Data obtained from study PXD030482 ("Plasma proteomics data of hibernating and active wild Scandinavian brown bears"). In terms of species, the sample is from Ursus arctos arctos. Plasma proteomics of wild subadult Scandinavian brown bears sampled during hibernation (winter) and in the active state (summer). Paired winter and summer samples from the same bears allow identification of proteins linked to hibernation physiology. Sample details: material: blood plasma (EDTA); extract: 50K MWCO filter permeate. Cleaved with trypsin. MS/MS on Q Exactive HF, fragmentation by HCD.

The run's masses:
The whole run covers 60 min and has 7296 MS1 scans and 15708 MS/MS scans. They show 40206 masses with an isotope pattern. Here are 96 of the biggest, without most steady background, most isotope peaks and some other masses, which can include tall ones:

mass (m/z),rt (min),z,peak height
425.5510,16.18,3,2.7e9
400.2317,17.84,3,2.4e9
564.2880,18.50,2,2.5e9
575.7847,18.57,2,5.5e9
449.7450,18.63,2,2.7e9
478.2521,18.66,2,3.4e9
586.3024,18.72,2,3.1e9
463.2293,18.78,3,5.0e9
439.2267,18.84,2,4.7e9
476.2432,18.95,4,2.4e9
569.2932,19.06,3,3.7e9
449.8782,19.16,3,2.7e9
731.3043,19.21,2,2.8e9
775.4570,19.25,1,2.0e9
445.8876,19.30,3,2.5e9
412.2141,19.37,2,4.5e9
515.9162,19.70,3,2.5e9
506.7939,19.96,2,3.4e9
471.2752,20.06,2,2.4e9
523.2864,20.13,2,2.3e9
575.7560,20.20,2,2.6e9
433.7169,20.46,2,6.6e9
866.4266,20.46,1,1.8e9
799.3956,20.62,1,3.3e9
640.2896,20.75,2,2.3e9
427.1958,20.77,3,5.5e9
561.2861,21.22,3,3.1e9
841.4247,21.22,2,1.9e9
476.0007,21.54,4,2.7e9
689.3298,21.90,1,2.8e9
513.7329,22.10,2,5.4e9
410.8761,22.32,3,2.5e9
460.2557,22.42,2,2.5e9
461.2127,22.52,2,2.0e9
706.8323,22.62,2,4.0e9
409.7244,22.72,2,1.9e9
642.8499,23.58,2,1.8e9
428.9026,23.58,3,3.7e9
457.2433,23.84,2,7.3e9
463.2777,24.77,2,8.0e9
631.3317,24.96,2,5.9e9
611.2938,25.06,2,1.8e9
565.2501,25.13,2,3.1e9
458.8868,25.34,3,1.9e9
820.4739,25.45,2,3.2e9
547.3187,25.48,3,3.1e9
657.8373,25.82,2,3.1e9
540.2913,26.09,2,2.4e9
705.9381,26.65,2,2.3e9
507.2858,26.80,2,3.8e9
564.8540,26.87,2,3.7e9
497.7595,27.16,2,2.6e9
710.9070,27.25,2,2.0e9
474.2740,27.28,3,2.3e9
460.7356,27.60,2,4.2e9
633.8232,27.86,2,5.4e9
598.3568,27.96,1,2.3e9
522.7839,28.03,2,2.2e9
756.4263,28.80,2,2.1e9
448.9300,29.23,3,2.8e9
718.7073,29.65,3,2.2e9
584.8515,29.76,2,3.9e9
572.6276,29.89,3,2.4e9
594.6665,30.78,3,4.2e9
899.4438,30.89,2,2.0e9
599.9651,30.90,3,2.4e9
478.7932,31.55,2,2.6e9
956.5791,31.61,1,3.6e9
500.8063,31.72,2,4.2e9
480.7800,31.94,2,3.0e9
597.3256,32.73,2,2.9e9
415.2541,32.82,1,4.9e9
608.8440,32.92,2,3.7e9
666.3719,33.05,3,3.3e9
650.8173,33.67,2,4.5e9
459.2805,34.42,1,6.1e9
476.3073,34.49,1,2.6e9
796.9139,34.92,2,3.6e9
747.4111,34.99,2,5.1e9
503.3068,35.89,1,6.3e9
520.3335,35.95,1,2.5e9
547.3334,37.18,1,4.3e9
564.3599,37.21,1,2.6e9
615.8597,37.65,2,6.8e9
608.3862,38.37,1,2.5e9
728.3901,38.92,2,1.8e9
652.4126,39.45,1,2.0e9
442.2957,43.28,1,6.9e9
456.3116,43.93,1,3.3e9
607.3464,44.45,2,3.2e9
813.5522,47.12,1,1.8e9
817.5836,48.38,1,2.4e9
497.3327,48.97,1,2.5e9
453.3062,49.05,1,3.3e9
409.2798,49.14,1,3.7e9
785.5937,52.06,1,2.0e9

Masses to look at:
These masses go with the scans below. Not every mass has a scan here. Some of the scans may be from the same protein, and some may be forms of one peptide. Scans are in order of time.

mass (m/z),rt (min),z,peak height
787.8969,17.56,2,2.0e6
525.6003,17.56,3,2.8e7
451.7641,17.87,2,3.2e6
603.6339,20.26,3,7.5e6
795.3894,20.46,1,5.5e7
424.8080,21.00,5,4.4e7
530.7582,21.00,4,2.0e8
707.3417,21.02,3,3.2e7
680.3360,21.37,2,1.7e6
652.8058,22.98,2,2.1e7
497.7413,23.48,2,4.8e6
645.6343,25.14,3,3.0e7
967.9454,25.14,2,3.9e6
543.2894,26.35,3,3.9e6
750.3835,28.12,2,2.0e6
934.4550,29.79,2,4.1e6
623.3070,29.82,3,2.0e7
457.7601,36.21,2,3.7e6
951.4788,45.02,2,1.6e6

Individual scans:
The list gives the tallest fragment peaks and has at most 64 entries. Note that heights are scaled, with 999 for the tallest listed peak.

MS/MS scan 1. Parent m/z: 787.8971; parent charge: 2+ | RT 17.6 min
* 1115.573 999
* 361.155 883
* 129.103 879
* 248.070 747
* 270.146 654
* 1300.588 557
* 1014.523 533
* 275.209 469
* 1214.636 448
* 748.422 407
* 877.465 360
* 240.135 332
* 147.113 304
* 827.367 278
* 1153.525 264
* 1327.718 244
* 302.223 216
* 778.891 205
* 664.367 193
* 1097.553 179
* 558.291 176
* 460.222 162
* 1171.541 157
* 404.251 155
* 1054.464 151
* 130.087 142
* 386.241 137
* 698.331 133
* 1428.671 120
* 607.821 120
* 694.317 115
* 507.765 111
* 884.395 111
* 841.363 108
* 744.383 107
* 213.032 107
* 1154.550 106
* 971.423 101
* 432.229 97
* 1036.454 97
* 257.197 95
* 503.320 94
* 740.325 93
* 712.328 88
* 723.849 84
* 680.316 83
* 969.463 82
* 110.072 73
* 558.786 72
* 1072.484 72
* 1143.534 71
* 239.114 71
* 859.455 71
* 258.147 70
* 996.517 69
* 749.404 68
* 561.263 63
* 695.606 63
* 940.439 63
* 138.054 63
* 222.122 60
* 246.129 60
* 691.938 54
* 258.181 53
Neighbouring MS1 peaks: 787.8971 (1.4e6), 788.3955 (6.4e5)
Best hit: SC(cam)LVTHEGSTVEKK - almost certain, 99%
Peak identities: 110.072: imm H; 129.103: y(1)-H2O+; 130.087: y(1)-NH3+; 147.113: y(1)+; 239.114: int. TH; 240.135: int. EK-H2O; 248.070: b(2)+; 257.197: y(2)-H2O+; 258.147: int. EK; 258.181: y(2)-NH3+; 275.209: y(2)+; 361.155: b(3)+; 386.241: y(3)-H2O+; 404.251: y(3)+; 432.229: a(4)+; 460.222: b(4)+; 503.320: y(4)+; 507.765: y(9)++; 558.291: y(10)++; 607.821: y(11)++; 664.367: y(12)++; 680.316: b(6)-H2O+; 698.331: b(6)+; 744.383: y(13)++; 748.422: y(7)+; 778.891: prec-H2O++; 827.367: b(7)+; 859.455: y(8)-H2O+; 877.465: y(8)+; 884.395: b(8)+; 971.423: b(9)+; 996.517: y(9)-H2O+; 1014.523: y(9)+; 1054.464: b(10)-H2O+; 1072.484: b(10)+; 1097.553: y(10)-H2O+; 1115.573: y(10)+; 1153.525: b(11)-H2O+; 1171.541: b(11)+; 1214.636: y(11)+; 1300.588: b(12)+; 1327.718: y(12)+; 1428.671: b(13)+

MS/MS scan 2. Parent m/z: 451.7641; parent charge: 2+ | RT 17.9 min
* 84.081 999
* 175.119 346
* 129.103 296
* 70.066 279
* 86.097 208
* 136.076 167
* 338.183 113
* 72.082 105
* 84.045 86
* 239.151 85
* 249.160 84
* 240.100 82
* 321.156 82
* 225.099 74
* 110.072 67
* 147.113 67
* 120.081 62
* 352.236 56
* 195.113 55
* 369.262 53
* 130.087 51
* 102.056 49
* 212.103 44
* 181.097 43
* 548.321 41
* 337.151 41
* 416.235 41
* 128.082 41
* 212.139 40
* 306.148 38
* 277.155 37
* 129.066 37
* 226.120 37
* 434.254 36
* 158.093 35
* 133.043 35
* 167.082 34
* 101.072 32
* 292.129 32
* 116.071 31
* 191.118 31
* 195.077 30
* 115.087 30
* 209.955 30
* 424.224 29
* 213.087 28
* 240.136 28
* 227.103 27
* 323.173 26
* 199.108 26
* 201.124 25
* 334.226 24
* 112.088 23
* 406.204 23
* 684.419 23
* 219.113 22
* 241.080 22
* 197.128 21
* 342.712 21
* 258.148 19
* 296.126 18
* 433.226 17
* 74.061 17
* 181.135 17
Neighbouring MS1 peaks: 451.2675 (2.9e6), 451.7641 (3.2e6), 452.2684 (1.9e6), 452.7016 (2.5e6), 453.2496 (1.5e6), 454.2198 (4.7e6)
Best hit: FAANVKPR - more likely than not, 65%
Peak identities: 70.066: imm P; 72.082: imm V; 84.081: imm K-NH3; 112.088: imm R-NH3; 120.081: imm F; 158.093: y(1)-NH3+; 175.119: y(1)+; 191.118: a(2)+; 219.113: b(2)+; 342.712: y(6)++; 684.419: y(6)+

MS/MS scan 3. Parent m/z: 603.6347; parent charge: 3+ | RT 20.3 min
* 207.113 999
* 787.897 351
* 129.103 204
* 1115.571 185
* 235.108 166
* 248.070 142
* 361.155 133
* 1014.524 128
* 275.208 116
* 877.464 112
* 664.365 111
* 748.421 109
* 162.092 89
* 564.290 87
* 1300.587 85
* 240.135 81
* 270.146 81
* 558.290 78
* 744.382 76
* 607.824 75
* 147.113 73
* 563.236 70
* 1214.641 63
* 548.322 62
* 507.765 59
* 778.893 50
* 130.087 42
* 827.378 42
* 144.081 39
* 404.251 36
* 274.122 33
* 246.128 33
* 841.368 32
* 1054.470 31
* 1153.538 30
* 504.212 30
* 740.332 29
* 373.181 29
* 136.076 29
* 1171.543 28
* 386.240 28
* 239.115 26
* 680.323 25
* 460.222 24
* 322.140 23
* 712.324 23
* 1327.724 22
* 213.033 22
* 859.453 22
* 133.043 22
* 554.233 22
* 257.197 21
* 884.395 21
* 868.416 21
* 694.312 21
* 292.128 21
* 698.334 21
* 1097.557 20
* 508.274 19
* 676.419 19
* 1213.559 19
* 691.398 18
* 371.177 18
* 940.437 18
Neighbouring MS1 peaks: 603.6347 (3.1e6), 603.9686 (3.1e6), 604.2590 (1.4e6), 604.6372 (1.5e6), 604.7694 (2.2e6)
Relative to scan 1, this peptide measures about 234.10 Da heavier. Shared peaks include scan 1's y(9)++, y(10)+, y(10)++, y(11)+, y(11)++, y(12)+, y(12)++ and y(13)++.
Best hit: SFSC(cam)LVTHEGSTVEKK - almost certain, 99%
Peak identities: 129.103: y(1)-H2O+; 130.087: y(1)-NH3+; 133.043: imm C(cam); 147.113: y(1)+; 207.113: a(2)+; 235.108: b(2)+; 239.115: int. TH; 246.128: int. C(cam)L-CO; 248.070: int. SC(cam); 257.197: y(2)-H2O+; 274.122: int. C(cam)L; 275.208: y(2)+; 322.140: b(3)+; 361.155: int. SC(cam)L; 386.240: y(3)-H2O+; 404.251: y(3)+; 460.222: int. SC(cam)LV; 507.765: y(9)++; 558.290: y(10)++; 607.824: y(11)++; 664.365: y(12)++; 691.398: y(6)+; 744.382: y(13)++; 748.421: y(7)+; 778.893: y(14)-H2O++; 787.897: y(14)++; 859.453: y(8)-H2O+; 877.464: y(8)+; 1014.524: y(9)+; 1097.557: y(10)-H2O+; 1115.571: y(10)+; 1214.641: y(11)+; 1327.724: y(12)+

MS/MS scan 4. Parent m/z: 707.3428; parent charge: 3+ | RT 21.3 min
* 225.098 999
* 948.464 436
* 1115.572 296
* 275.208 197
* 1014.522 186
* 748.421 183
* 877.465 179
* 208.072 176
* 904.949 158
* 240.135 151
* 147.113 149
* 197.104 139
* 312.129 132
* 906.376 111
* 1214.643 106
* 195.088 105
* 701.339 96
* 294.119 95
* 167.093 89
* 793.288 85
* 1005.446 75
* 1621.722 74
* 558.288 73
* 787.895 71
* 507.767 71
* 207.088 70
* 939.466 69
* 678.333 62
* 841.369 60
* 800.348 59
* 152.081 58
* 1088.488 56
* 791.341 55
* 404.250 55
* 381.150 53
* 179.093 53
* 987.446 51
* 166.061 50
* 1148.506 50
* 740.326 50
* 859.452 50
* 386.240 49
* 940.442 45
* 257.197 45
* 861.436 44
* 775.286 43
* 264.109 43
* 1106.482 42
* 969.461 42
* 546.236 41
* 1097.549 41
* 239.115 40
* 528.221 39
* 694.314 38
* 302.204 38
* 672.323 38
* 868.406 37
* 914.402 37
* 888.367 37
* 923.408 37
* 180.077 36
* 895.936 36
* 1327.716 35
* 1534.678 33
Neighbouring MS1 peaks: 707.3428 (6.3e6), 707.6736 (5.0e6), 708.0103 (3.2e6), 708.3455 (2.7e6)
Compared with scan 3, this peptide measures about 311.12 Da heavier. The peaks in common include that scan's y(8)+, y(9)+, y(9)++, y(10)+, y(10)++, y(11)+, y(12)+ and y(14)++. Shifted by that mass: that scan's b(2)+ to 546.236 (b(5)+ here).
Best hit: SHSSFSC(cam)LVTHEGSTVEKK - almost certain, 99%
Peak identities: 147.113: y(1)+; 197.104: a(2)+; 207.088: b(2)-H2O+; 225.098: b(2)+; 239.115: int. TH; 257.197: y(2)-H2O+; 275.208: y(2)+; 294.119: b(3)-H2O+; 312.129: b(3)+; 381.150: b(4)-H2O+; 386.240: y(3)-H2O+; 404.250: y(3)+; 507.767: y(9)++; 528.221: b(5)-H2O+; 546.236: b(5)+; 558.288: y(10)++; 678.333: y(18)+++; 701.339: prec-H2O+++; 748.421: y(7)+; 775.286: b(7)-H2O+; 787.895: y(14)++; 793.288: b(7)+; 800.348: b(15)-H2O++; 859.452: y(8)-H2O+; 861.436: y(15)++; 877.465: y(8)+; 888.367: b(8)-H2O+; 895.936: y(16)-H2O++; 904.949: y(16)++; 906.376: b(8)+; 914.402: b(17)-H2O++; 923.408: b(17)++; 939.466: y(17)-H2O++; 948.464: y(17)++; 987.446: b(18)++; 1005.446: b(9)+; 1014.522: y(9)+; 1088.488: b(10)-H2O+; 1097.549: y(10)-H2O+; 1106.482: b(10)+; 1115.572: y(10)+; 1214.643: y(11)+; 1327.716: y(12)+

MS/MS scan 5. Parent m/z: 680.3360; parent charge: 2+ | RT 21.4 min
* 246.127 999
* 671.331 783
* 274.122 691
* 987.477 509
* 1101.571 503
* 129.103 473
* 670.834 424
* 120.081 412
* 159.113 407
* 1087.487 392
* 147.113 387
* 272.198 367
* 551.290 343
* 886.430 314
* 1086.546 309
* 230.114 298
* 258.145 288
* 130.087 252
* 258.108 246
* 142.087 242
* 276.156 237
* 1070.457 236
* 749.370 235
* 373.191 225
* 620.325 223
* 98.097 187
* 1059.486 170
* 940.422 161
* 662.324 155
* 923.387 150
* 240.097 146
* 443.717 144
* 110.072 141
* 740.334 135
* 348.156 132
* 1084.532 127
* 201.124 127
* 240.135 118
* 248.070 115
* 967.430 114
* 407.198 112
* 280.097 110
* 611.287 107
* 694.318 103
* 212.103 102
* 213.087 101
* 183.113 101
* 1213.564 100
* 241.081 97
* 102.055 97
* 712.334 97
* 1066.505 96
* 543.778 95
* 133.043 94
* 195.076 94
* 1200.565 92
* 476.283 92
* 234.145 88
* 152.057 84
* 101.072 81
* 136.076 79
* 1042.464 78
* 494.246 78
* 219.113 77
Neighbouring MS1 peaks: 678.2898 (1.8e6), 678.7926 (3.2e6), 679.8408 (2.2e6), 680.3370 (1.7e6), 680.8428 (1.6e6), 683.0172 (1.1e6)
Best hit: C(cam)LVTHEGSTVEK - almost certain, 99%
Peak identities: 102.055: imm E; 110.072: imm H; 129.103: y(1)-H2O+; 130.087: y(1)-NH3+; 133.043: a(1)+; 147.113: y(1)+; 183.113: int. VT-H2O; 201.124: int. VT; 246.127: a(2)+; 258.145: y(2)-H2O+; 274.122: b(2)+; 276.156: y(2)+; 373.191: b(3)+; 443.717: y(8)++; 494.246: y(9)++; 543.778: y(10)++; 620.325: y(6)+; 671.331: prec-H2O++; 740.334: b(6)+; 749.370: y(7)+; 886.430: y(8)+; 967.430: b(9)-H2O+; 987.477: y(9)+; 1066.505: b(10)-H2O+; 1086.546: y(10)+; 1213.564: b(11)+

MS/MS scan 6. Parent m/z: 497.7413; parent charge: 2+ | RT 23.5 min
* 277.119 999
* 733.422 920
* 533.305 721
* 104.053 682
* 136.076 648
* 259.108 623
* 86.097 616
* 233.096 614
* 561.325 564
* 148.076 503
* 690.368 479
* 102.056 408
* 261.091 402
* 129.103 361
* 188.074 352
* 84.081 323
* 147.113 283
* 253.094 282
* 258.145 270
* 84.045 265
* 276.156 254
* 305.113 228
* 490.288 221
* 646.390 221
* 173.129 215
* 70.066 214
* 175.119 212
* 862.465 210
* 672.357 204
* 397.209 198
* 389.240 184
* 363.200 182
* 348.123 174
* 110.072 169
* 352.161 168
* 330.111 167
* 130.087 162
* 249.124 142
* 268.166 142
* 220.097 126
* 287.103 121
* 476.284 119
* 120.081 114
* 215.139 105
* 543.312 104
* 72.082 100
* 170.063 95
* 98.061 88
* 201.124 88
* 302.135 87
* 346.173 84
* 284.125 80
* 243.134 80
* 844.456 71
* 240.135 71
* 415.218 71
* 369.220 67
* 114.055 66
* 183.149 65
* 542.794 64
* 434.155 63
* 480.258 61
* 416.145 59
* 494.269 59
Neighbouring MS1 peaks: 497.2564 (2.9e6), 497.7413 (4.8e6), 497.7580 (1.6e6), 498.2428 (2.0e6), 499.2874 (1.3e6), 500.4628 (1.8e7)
Best hit: unknown

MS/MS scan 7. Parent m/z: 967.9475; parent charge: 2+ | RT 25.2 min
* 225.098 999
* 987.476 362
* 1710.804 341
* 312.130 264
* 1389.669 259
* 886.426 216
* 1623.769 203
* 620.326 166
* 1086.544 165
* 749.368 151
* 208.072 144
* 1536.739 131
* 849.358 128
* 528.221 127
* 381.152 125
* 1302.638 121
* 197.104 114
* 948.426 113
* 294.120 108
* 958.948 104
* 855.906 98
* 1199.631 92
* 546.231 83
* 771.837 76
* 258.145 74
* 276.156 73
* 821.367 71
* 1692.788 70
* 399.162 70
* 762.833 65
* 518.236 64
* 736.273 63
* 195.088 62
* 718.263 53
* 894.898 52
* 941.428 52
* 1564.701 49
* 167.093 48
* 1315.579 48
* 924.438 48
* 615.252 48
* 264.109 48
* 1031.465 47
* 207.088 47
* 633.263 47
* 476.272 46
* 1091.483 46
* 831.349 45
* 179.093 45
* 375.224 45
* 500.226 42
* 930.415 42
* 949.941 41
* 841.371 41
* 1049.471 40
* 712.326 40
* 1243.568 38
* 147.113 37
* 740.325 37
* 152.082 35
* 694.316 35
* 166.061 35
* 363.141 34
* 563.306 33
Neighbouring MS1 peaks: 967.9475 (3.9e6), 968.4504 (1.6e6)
Relative to scan 4, the neutral mass is about 185.13 Da lighter. Shared peaks include scan 4's b(2)+, b(3)+, b(5)+ and y(1)+. Moved by the same mass, divided by the ion's charge: scan 4's b(18)++ to 894.898 (b(17)++ here), y(7)+ to 563.306 (y(5)+ here), y(17)++ to 855.906 (y(16)++ here).
Best hit: SHSSFSCLVTHEGSTVEK - almost certain, 99%
Peak identities: 147.113: y(1)+; 197.104: a(2)+; 207.088: b(2)-H2O+; 225.098: b(2)+; 258.145: y(2)-H2O+; 276.156: y(2)+; 294.120: b(3)-H2O+; 312.130: b(3)+; 375.224: y(3)+; 381.152: b(4)-H2O+; 399.162: b(4)+; 476.272: y(4)+; 518.236: a(5)+; 528.221: b(5)-H2O+; 546.231: b(5)+; 563.306: y(5)+; 615.252: b(6)-H2O+; 620.326: y(6)+; 633.263: b(6)+; 718.263: b(7)-H2O+; 736.273: b(7)+; 749.368: y(7)+; 771.837: b(15)-H2O++; 821.367: b(16)-H2O++; 831.349: b(8)-H2O+; 849.358: b(8)+; 855.906: y(16)++; 886.426: y(8)+; 894.898: b(17)++; 924.438: y(17)++; 930.415: b(9)-H2O+; 948.426: b(9)+; 958.948: prec-H2O++; 987.476: y(9)+; 1031.465: b(10)-H2O+; 1049.471: b(10)+; 1086.544: y(10)+; 1199.631: y(11)+; 1302.638: y(12)+; 1315.579: b(12)+; 1389.669: y(13)+; 1536.739: y(14)+; 1623.769: y(15)+; 1692.788: y(16)-H2O+; 1710.804: y(16)+

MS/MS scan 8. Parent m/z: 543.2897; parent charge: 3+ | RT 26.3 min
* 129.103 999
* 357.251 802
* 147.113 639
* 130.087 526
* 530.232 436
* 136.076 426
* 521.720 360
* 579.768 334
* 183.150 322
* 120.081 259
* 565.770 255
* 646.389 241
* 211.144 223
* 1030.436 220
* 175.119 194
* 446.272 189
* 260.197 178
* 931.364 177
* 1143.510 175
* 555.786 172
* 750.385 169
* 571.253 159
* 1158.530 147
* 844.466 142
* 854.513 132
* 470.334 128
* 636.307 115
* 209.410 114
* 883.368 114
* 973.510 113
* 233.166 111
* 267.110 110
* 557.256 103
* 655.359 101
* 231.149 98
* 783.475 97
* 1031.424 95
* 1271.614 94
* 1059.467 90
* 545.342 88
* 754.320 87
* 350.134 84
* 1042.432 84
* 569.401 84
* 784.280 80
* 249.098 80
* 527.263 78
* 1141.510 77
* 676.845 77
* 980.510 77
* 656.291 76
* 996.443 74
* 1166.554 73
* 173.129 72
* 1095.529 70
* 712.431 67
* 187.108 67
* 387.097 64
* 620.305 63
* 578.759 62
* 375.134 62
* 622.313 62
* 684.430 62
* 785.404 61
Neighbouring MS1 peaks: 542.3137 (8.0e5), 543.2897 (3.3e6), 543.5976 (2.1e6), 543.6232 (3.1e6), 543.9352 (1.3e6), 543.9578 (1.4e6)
Best hit: KFLEHEC(cam)DVLPLK - almost certain, 99%
Peak identities: 120.081: imm F; 129.103: y(1)-H2O+; 130.087: y(1)-NH3+; 147.113: y(1)+; 183.150: int. LP-CO; 211.144: int. LP; 249.098: int. EH-H2O; 260.197: y(2)+; 267.110: int. EH; 357.251: y(3)+; 375.134: int. C(cam)DV; 470.334: y(4)+; 521.720: b(8)-NH3++; 527.263: int. FLEH; 530.232: b(8)++; 555.786: y(9)++; 569.401: y(5)+; 571.253: b(9)-NH3++; 579.768: b(9)++; 620.305: y(10)++; 636.307: b(10)++; 655.359: b(5)+; 676.845: y(11)++; 684.430: y(6)+; 750.385: y(12)++; 844.466: y(7)+; 973.510: y(8)+; 1042.432: b(8)-NH3+; 1059.467: b(8)+; 1141.510: b(9)-NH3+; 1158.530: b(9)+; 1271.614: b(10)+

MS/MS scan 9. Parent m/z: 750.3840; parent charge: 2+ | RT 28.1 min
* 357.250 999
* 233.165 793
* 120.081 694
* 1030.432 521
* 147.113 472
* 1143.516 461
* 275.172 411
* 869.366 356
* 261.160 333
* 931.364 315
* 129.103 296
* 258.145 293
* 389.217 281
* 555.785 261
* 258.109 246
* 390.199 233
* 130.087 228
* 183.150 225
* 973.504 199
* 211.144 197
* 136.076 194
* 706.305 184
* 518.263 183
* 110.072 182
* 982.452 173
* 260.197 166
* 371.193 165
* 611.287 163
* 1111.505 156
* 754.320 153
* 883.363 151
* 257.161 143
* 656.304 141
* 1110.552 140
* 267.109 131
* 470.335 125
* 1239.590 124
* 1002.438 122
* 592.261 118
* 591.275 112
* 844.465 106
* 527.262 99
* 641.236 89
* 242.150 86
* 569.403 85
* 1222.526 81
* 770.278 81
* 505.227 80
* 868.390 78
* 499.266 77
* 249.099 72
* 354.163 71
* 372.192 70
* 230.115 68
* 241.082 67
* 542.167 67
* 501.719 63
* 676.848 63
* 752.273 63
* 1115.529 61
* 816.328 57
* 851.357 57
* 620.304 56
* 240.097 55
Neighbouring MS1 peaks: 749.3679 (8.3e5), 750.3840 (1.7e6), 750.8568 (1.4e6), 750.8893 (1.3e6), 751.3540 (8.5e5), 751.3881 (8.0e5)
Compared with scan 8, the neutral mass is about 128.09 Da lighter. Recurring here: that scan's y(3)+, y(4)+, y(5)+, y(7)+, y(8)+, y(9)++, y(10)++ and y(11)++. Moved by the same mass: scan 8's b(5)+ to 527.262 (b(4)+ here), b(8)+ to 931.364 (b(7)+ here), b(9)+ to 1030.432 (b(8)+ here), b(10)+ to 1143.516 (b(9)+ here).
Best hit: FLEHEC(cam)DVLPLK - almost certain, 99%
Peak identities: 110.072: imm H; 120.081: imm F; 129.103: y(1)-H2O+; 130.087: y(1)-NH3+; 147.113: y(1)+; 183.150: int. LP-CO; 211.144: int. LP; 233.165: a(2)+; 249.099: int. EH-H2O; 260.197: y(2)+; 261.160: b(2)+; 267.109: int. EH; 357.250: y(3)+; 372.192: b(3)-H2O+; 390.199: b(3)+; 470.335: y(4)+; 499.266: a(4)+; 527.262: b(4)+; 542.167: int. HEC(cam)D; 555.785: y(9)++; 569.403: y(5)+; 620.304: y(10)++; 656.304: b(5)+; 676.848: y(11)++; 816.328: b(6)+; 844.465: y(7)+; 931.364: b(7)+; 973.504: y(8)+; 1002.438: a(8)+; 1030.432: b(8)+; 1143.516: b(9)+

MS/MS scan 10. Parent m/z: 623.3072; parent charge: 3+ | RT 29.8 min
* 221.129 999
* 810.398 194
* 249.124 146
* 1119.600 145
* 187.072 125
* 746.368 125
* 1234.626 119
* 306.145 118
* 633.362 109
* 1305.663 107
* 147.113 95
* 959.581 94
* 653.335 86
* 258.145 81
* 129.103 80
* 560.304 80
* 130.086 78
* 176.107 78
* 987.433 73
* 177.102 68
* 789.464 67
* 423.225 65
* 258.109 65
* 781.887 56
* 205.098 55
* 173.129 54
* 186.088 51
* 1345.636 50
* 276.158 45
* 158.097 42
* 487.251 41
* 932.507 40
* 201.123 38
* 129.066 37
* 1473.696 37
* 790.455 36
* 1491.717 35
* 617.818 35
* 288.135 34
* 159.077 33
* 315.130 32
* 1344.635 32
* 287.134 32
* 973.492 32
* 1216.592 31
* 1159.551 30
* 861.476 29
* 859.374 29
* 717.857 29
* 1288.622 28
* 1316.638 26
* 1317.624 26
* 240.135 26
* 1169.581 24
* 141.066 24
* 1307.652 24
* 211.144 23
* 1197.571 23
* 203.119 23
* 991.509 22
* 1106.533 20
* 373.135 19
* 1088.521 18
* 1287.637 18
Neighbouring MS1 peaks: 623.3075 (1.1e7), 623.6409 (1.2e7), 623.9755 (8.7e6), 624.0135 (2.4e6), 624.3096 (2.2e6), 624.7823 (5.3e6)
Best hit: TFGAGEADC(cam)GLRPLFEK - almost certain, 99%
Peak identities: 129.066: int. GA; 129.103: y(1)-H2O+; 130.086: y(1)-NH3+; 147.113: y(1)+; 159.077: int. GE-CO; 177.102: int. FG-CO; 186.088: int. GAG; 187.072: int. GE; 205.098: int. FG; 211.144: int. PL; 221.129: a(2)+; 249.124: b(2)+; 258.109: int. AGE; 258.145: y(2)-H2O+; 276.158: y(2)+; 288.135: b(3)-H2O+; 306.145: b(3)+; 315.130: int. GAGE; 373.135: int. GEAD; 423.225: y(3)+; 560.304: y(9)++; 617.818: y(10)++; 633.362: y(5)+; 653.335: y(11)++; 717.857: y(12)++; 746.368: y(13)++; 781.887: y(14)++; 789.464: y(6)+; 810.398: y(15)++; 1119.600: y(9)+; 1234.626: y(10)+; 1305.663: y(11)+; 1491.717: y(13)+

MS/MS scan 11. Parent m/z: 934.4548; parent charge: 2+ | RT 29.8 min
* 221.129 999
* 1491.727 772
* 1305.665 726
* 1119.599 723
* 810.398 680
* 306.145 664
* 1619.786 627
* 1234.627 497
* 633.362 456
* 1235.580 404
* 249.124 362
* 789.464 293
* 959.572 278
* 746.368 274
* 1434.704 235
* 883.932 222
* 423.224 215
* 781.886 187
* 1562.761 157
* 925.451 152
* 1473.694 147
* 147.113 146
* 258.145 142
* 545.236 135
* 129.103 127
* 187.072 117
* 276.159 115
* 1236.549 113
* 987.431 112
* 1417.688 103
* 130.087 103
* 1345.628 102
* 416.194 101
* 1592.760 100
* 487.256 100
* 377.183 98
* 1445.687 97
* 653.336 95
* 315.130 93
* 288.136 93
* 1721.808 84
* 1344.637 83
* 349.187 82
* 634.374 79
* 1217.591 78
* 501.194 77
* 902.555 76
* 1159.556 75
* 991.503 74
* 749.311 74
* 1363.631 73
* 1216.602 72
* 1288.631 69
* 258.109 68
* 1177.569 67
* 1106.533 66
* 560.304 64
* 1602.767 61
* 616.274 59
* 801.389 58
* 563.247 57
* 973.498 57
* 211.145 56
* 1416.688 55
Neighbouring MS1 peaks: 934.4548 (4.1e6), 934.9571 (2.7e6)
Same neutral mass as scan 10, at another charge and at about the same time. The peaks in common include scan 10's y(9)++, y(10)+, y(11)+, y(11)++, y(13)+, y(13)++, y(14)++ and y(15)++.
Best hit: TFGAGEADC(cam)GLRPLFEK - almost certain, 99%
Peak identities: 129.103: y(1)-H2O+; 130.087: y(1)-NH3+; 147.113: y(1)+; 187.072: int. GE; 211.145: int. PL; 221.129: a(2)+; 249.124: b(2)+; 258.109: int. AGE; 258.145: y(2)-H2O+; 276.159: y(2)+; 288.136: b(3)-H2O+; 306.145: b(3)+; 315.130: int. GAGE; 349.187: a(4)+; 377.183: b(4)+; 416.194: b(5)-H2O+; 423.224: y(3)+; 487.256: int. PLFE; 545.236: b(6)-H2O+; 560.304: y(9)++; 563.247: b(6)+; 616.274: b(7)-H2O+; 633.362: y(5)+; 653.336: y(11)++; 746.368: y(13)++; 749.311: b(8)+; 781.886: y(14)++; 789.464: y(6)+; 801.389: y(15)-H2O++; 810.398: y(15)++; 883.932: y(16)++; 902.555: y(7)+; 925.451: prec-H2O++; 959.572: y(8)+; 1119.599: y(9)+; 1217.591: y(10)-NH3+; 1234.627: y(10)+; 1288.631: y(11)-NH3+; 1305.665: y(11)+; 1416.688: y(12)-H2O+; 1417.688: y(12)-NH3+; 1434.704: y(12)+; 1445.687: b(14)+; 1491.727: y(13)+; 1562.761: y(14)+; 1592.760: b(15)+; 1602.767: y(15)-NH3+; 1619.786: y(15)+; 1721.808: b(16)+

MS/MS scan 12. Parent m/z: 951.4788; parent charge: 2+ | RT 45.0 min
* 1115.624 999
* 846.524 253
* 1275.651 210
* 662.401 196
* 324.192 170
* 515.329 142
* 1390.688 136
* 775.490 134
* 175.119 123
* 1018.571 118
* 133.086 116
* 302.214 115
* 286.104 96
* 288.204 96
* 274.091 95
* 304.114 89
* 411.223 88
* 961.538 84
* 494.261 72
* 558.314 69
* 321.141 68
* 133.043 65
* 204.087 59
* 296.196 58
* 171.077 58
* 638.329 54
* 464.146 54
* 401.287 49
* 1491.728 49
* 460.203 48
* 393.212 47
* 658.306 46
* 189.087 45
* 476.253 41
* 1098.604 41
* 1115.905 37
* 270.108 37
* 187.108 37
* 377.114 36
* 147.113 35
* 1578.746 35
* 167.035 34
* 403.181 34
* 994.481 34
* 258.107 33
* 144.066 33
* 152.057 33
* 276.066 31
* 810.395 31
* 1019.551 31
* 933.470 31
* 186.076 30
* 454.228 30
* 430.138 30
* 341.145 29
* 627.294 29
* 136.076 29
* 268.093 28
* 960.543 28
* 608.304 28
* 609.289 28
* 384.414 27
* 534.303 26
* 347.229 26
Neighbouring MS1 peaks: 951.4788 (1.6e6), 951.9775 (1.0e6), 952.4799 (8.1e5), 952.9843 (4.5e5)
Best hit: (pyro)-QLVSTDC(cam)PGDALFNLLR - almost certain, 99%
Peak identities: 133.043: imm C(cam); 171.077: int. ST-H2O; 175.119: y(1)+; 187.108: int. VS; 189.087: int. ST; 270.108: int. PGD; 276.066: int. DC(cam); 286.104: int. STD-H2O; 288.204: y(2)+; 296.196: a(3)+; 304.114: int. STD; 324.192: b(3)+; 341.145: int. PGDA; 377.114: int. TDC(cam); 393.212: b(4)-H2O+; 401.287: y(3)+; 403.181: int. VSTD; 411.223: b(4)+; 430.138: int. DC(cam)PG; 454.228: int. PGDAL; 464.146: int. STDC(cam); 494.261: b(5)-H2O+; 515.329: y(4)+; 558.314: y(10)++; 609.289: b(6)-H2O+; 627.294: b(6)+; 638.329: y(11)++; 662.401: y(5)+; 775.490: y(6)+; 846.524: y(7)+; 961.538: y(8)+; 1018.571: y(9)+; 1098.604: y(10)-NH3+; 1115.624: y(10)+; 1275.651: y(11)+; 1390.688: y(12)+; 1491.728: y(13)+; 1578.746: y(14)+

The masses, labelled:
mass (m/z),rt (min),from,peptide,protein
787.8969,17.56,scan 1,SC(cam)LVTHEGSTVEKK,Ig-like domain-containing protein (A0A452QAK1)
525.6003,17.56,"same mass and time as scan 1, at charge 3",SC(cam)LVTHEGSTVEKK,Ig-like domain-containing protein (A0A452QAK1)
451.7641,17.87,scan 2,FAANVKPR (uncertain),"PGLYRP2, if the peptide is right"
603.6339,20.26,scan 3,SFSC(cam)LVTHEGSTVEKK,Ig-like domain-containing protein (A0A452QAK1)
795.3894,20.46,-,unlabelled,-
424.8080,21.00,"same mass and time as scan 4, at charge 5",SHSSFSC(cam)LVTHEGSTVEKK,Ig-like domain-containing protein (A0A452QAK1)
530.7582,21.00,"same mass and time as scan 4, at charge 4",SHSSFSC(cam)LVTHEGSTVEKK,Ig-like domain-containing protein (A0A452QAK1)
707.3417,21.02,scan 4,SHSSFSC(cam)LVTHEGSTVEKK,Ig-like domain-containing protein (A0A452QAK1)
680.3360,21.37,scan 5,C(cam)LVTHEGSTVEK,Ig-like domain-containing protein (A0A452QAK1)
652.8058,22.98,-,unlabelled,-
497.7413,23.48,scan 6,unlabelled,-
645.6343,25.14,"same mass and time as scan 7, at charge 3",SHSSFSCLVTHEGSTVEK,Ig-like domain-containing protein (A0A452QAK1)
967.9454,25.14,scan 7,SHSSFSCLVTHEGSTVEK,Ig-like domain-containing protein (A0A452QAK1)
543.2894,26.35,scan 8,KFLEHEC(cam)DVLPLK,SFTPB
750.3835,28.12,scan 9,FLEHEC(cam)DVLPLK,SFTPB
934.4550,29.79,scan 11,TFGAGEADC(cam)GLRPLFEK,Prothrombin (A0A8M1GH29)
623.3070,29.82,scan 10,TFGAGEADC(cam)GLRPLFEK,Prothrombin (A0A8M1GH29)
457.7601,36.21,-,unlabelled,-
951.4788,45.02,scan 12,(pyro)-QLVSTDC(cam)PGDALFNLLR,PGLYRP2

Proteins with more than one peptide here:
- Scans 1, 3, 4, 5 and 7: 5 peptides of Ig-like domain-containing protein (A0A452QAK1, Ursus americanus). These scans cover residues 153-171 of its 178 residues.
- Scans 8 and 9: 2 peptides of Pulmonary surfactant-associated protein B (SFTPB, A0A384CVA8, Ursus maritimus). These scans cover residues 76-88 of its 353 residues.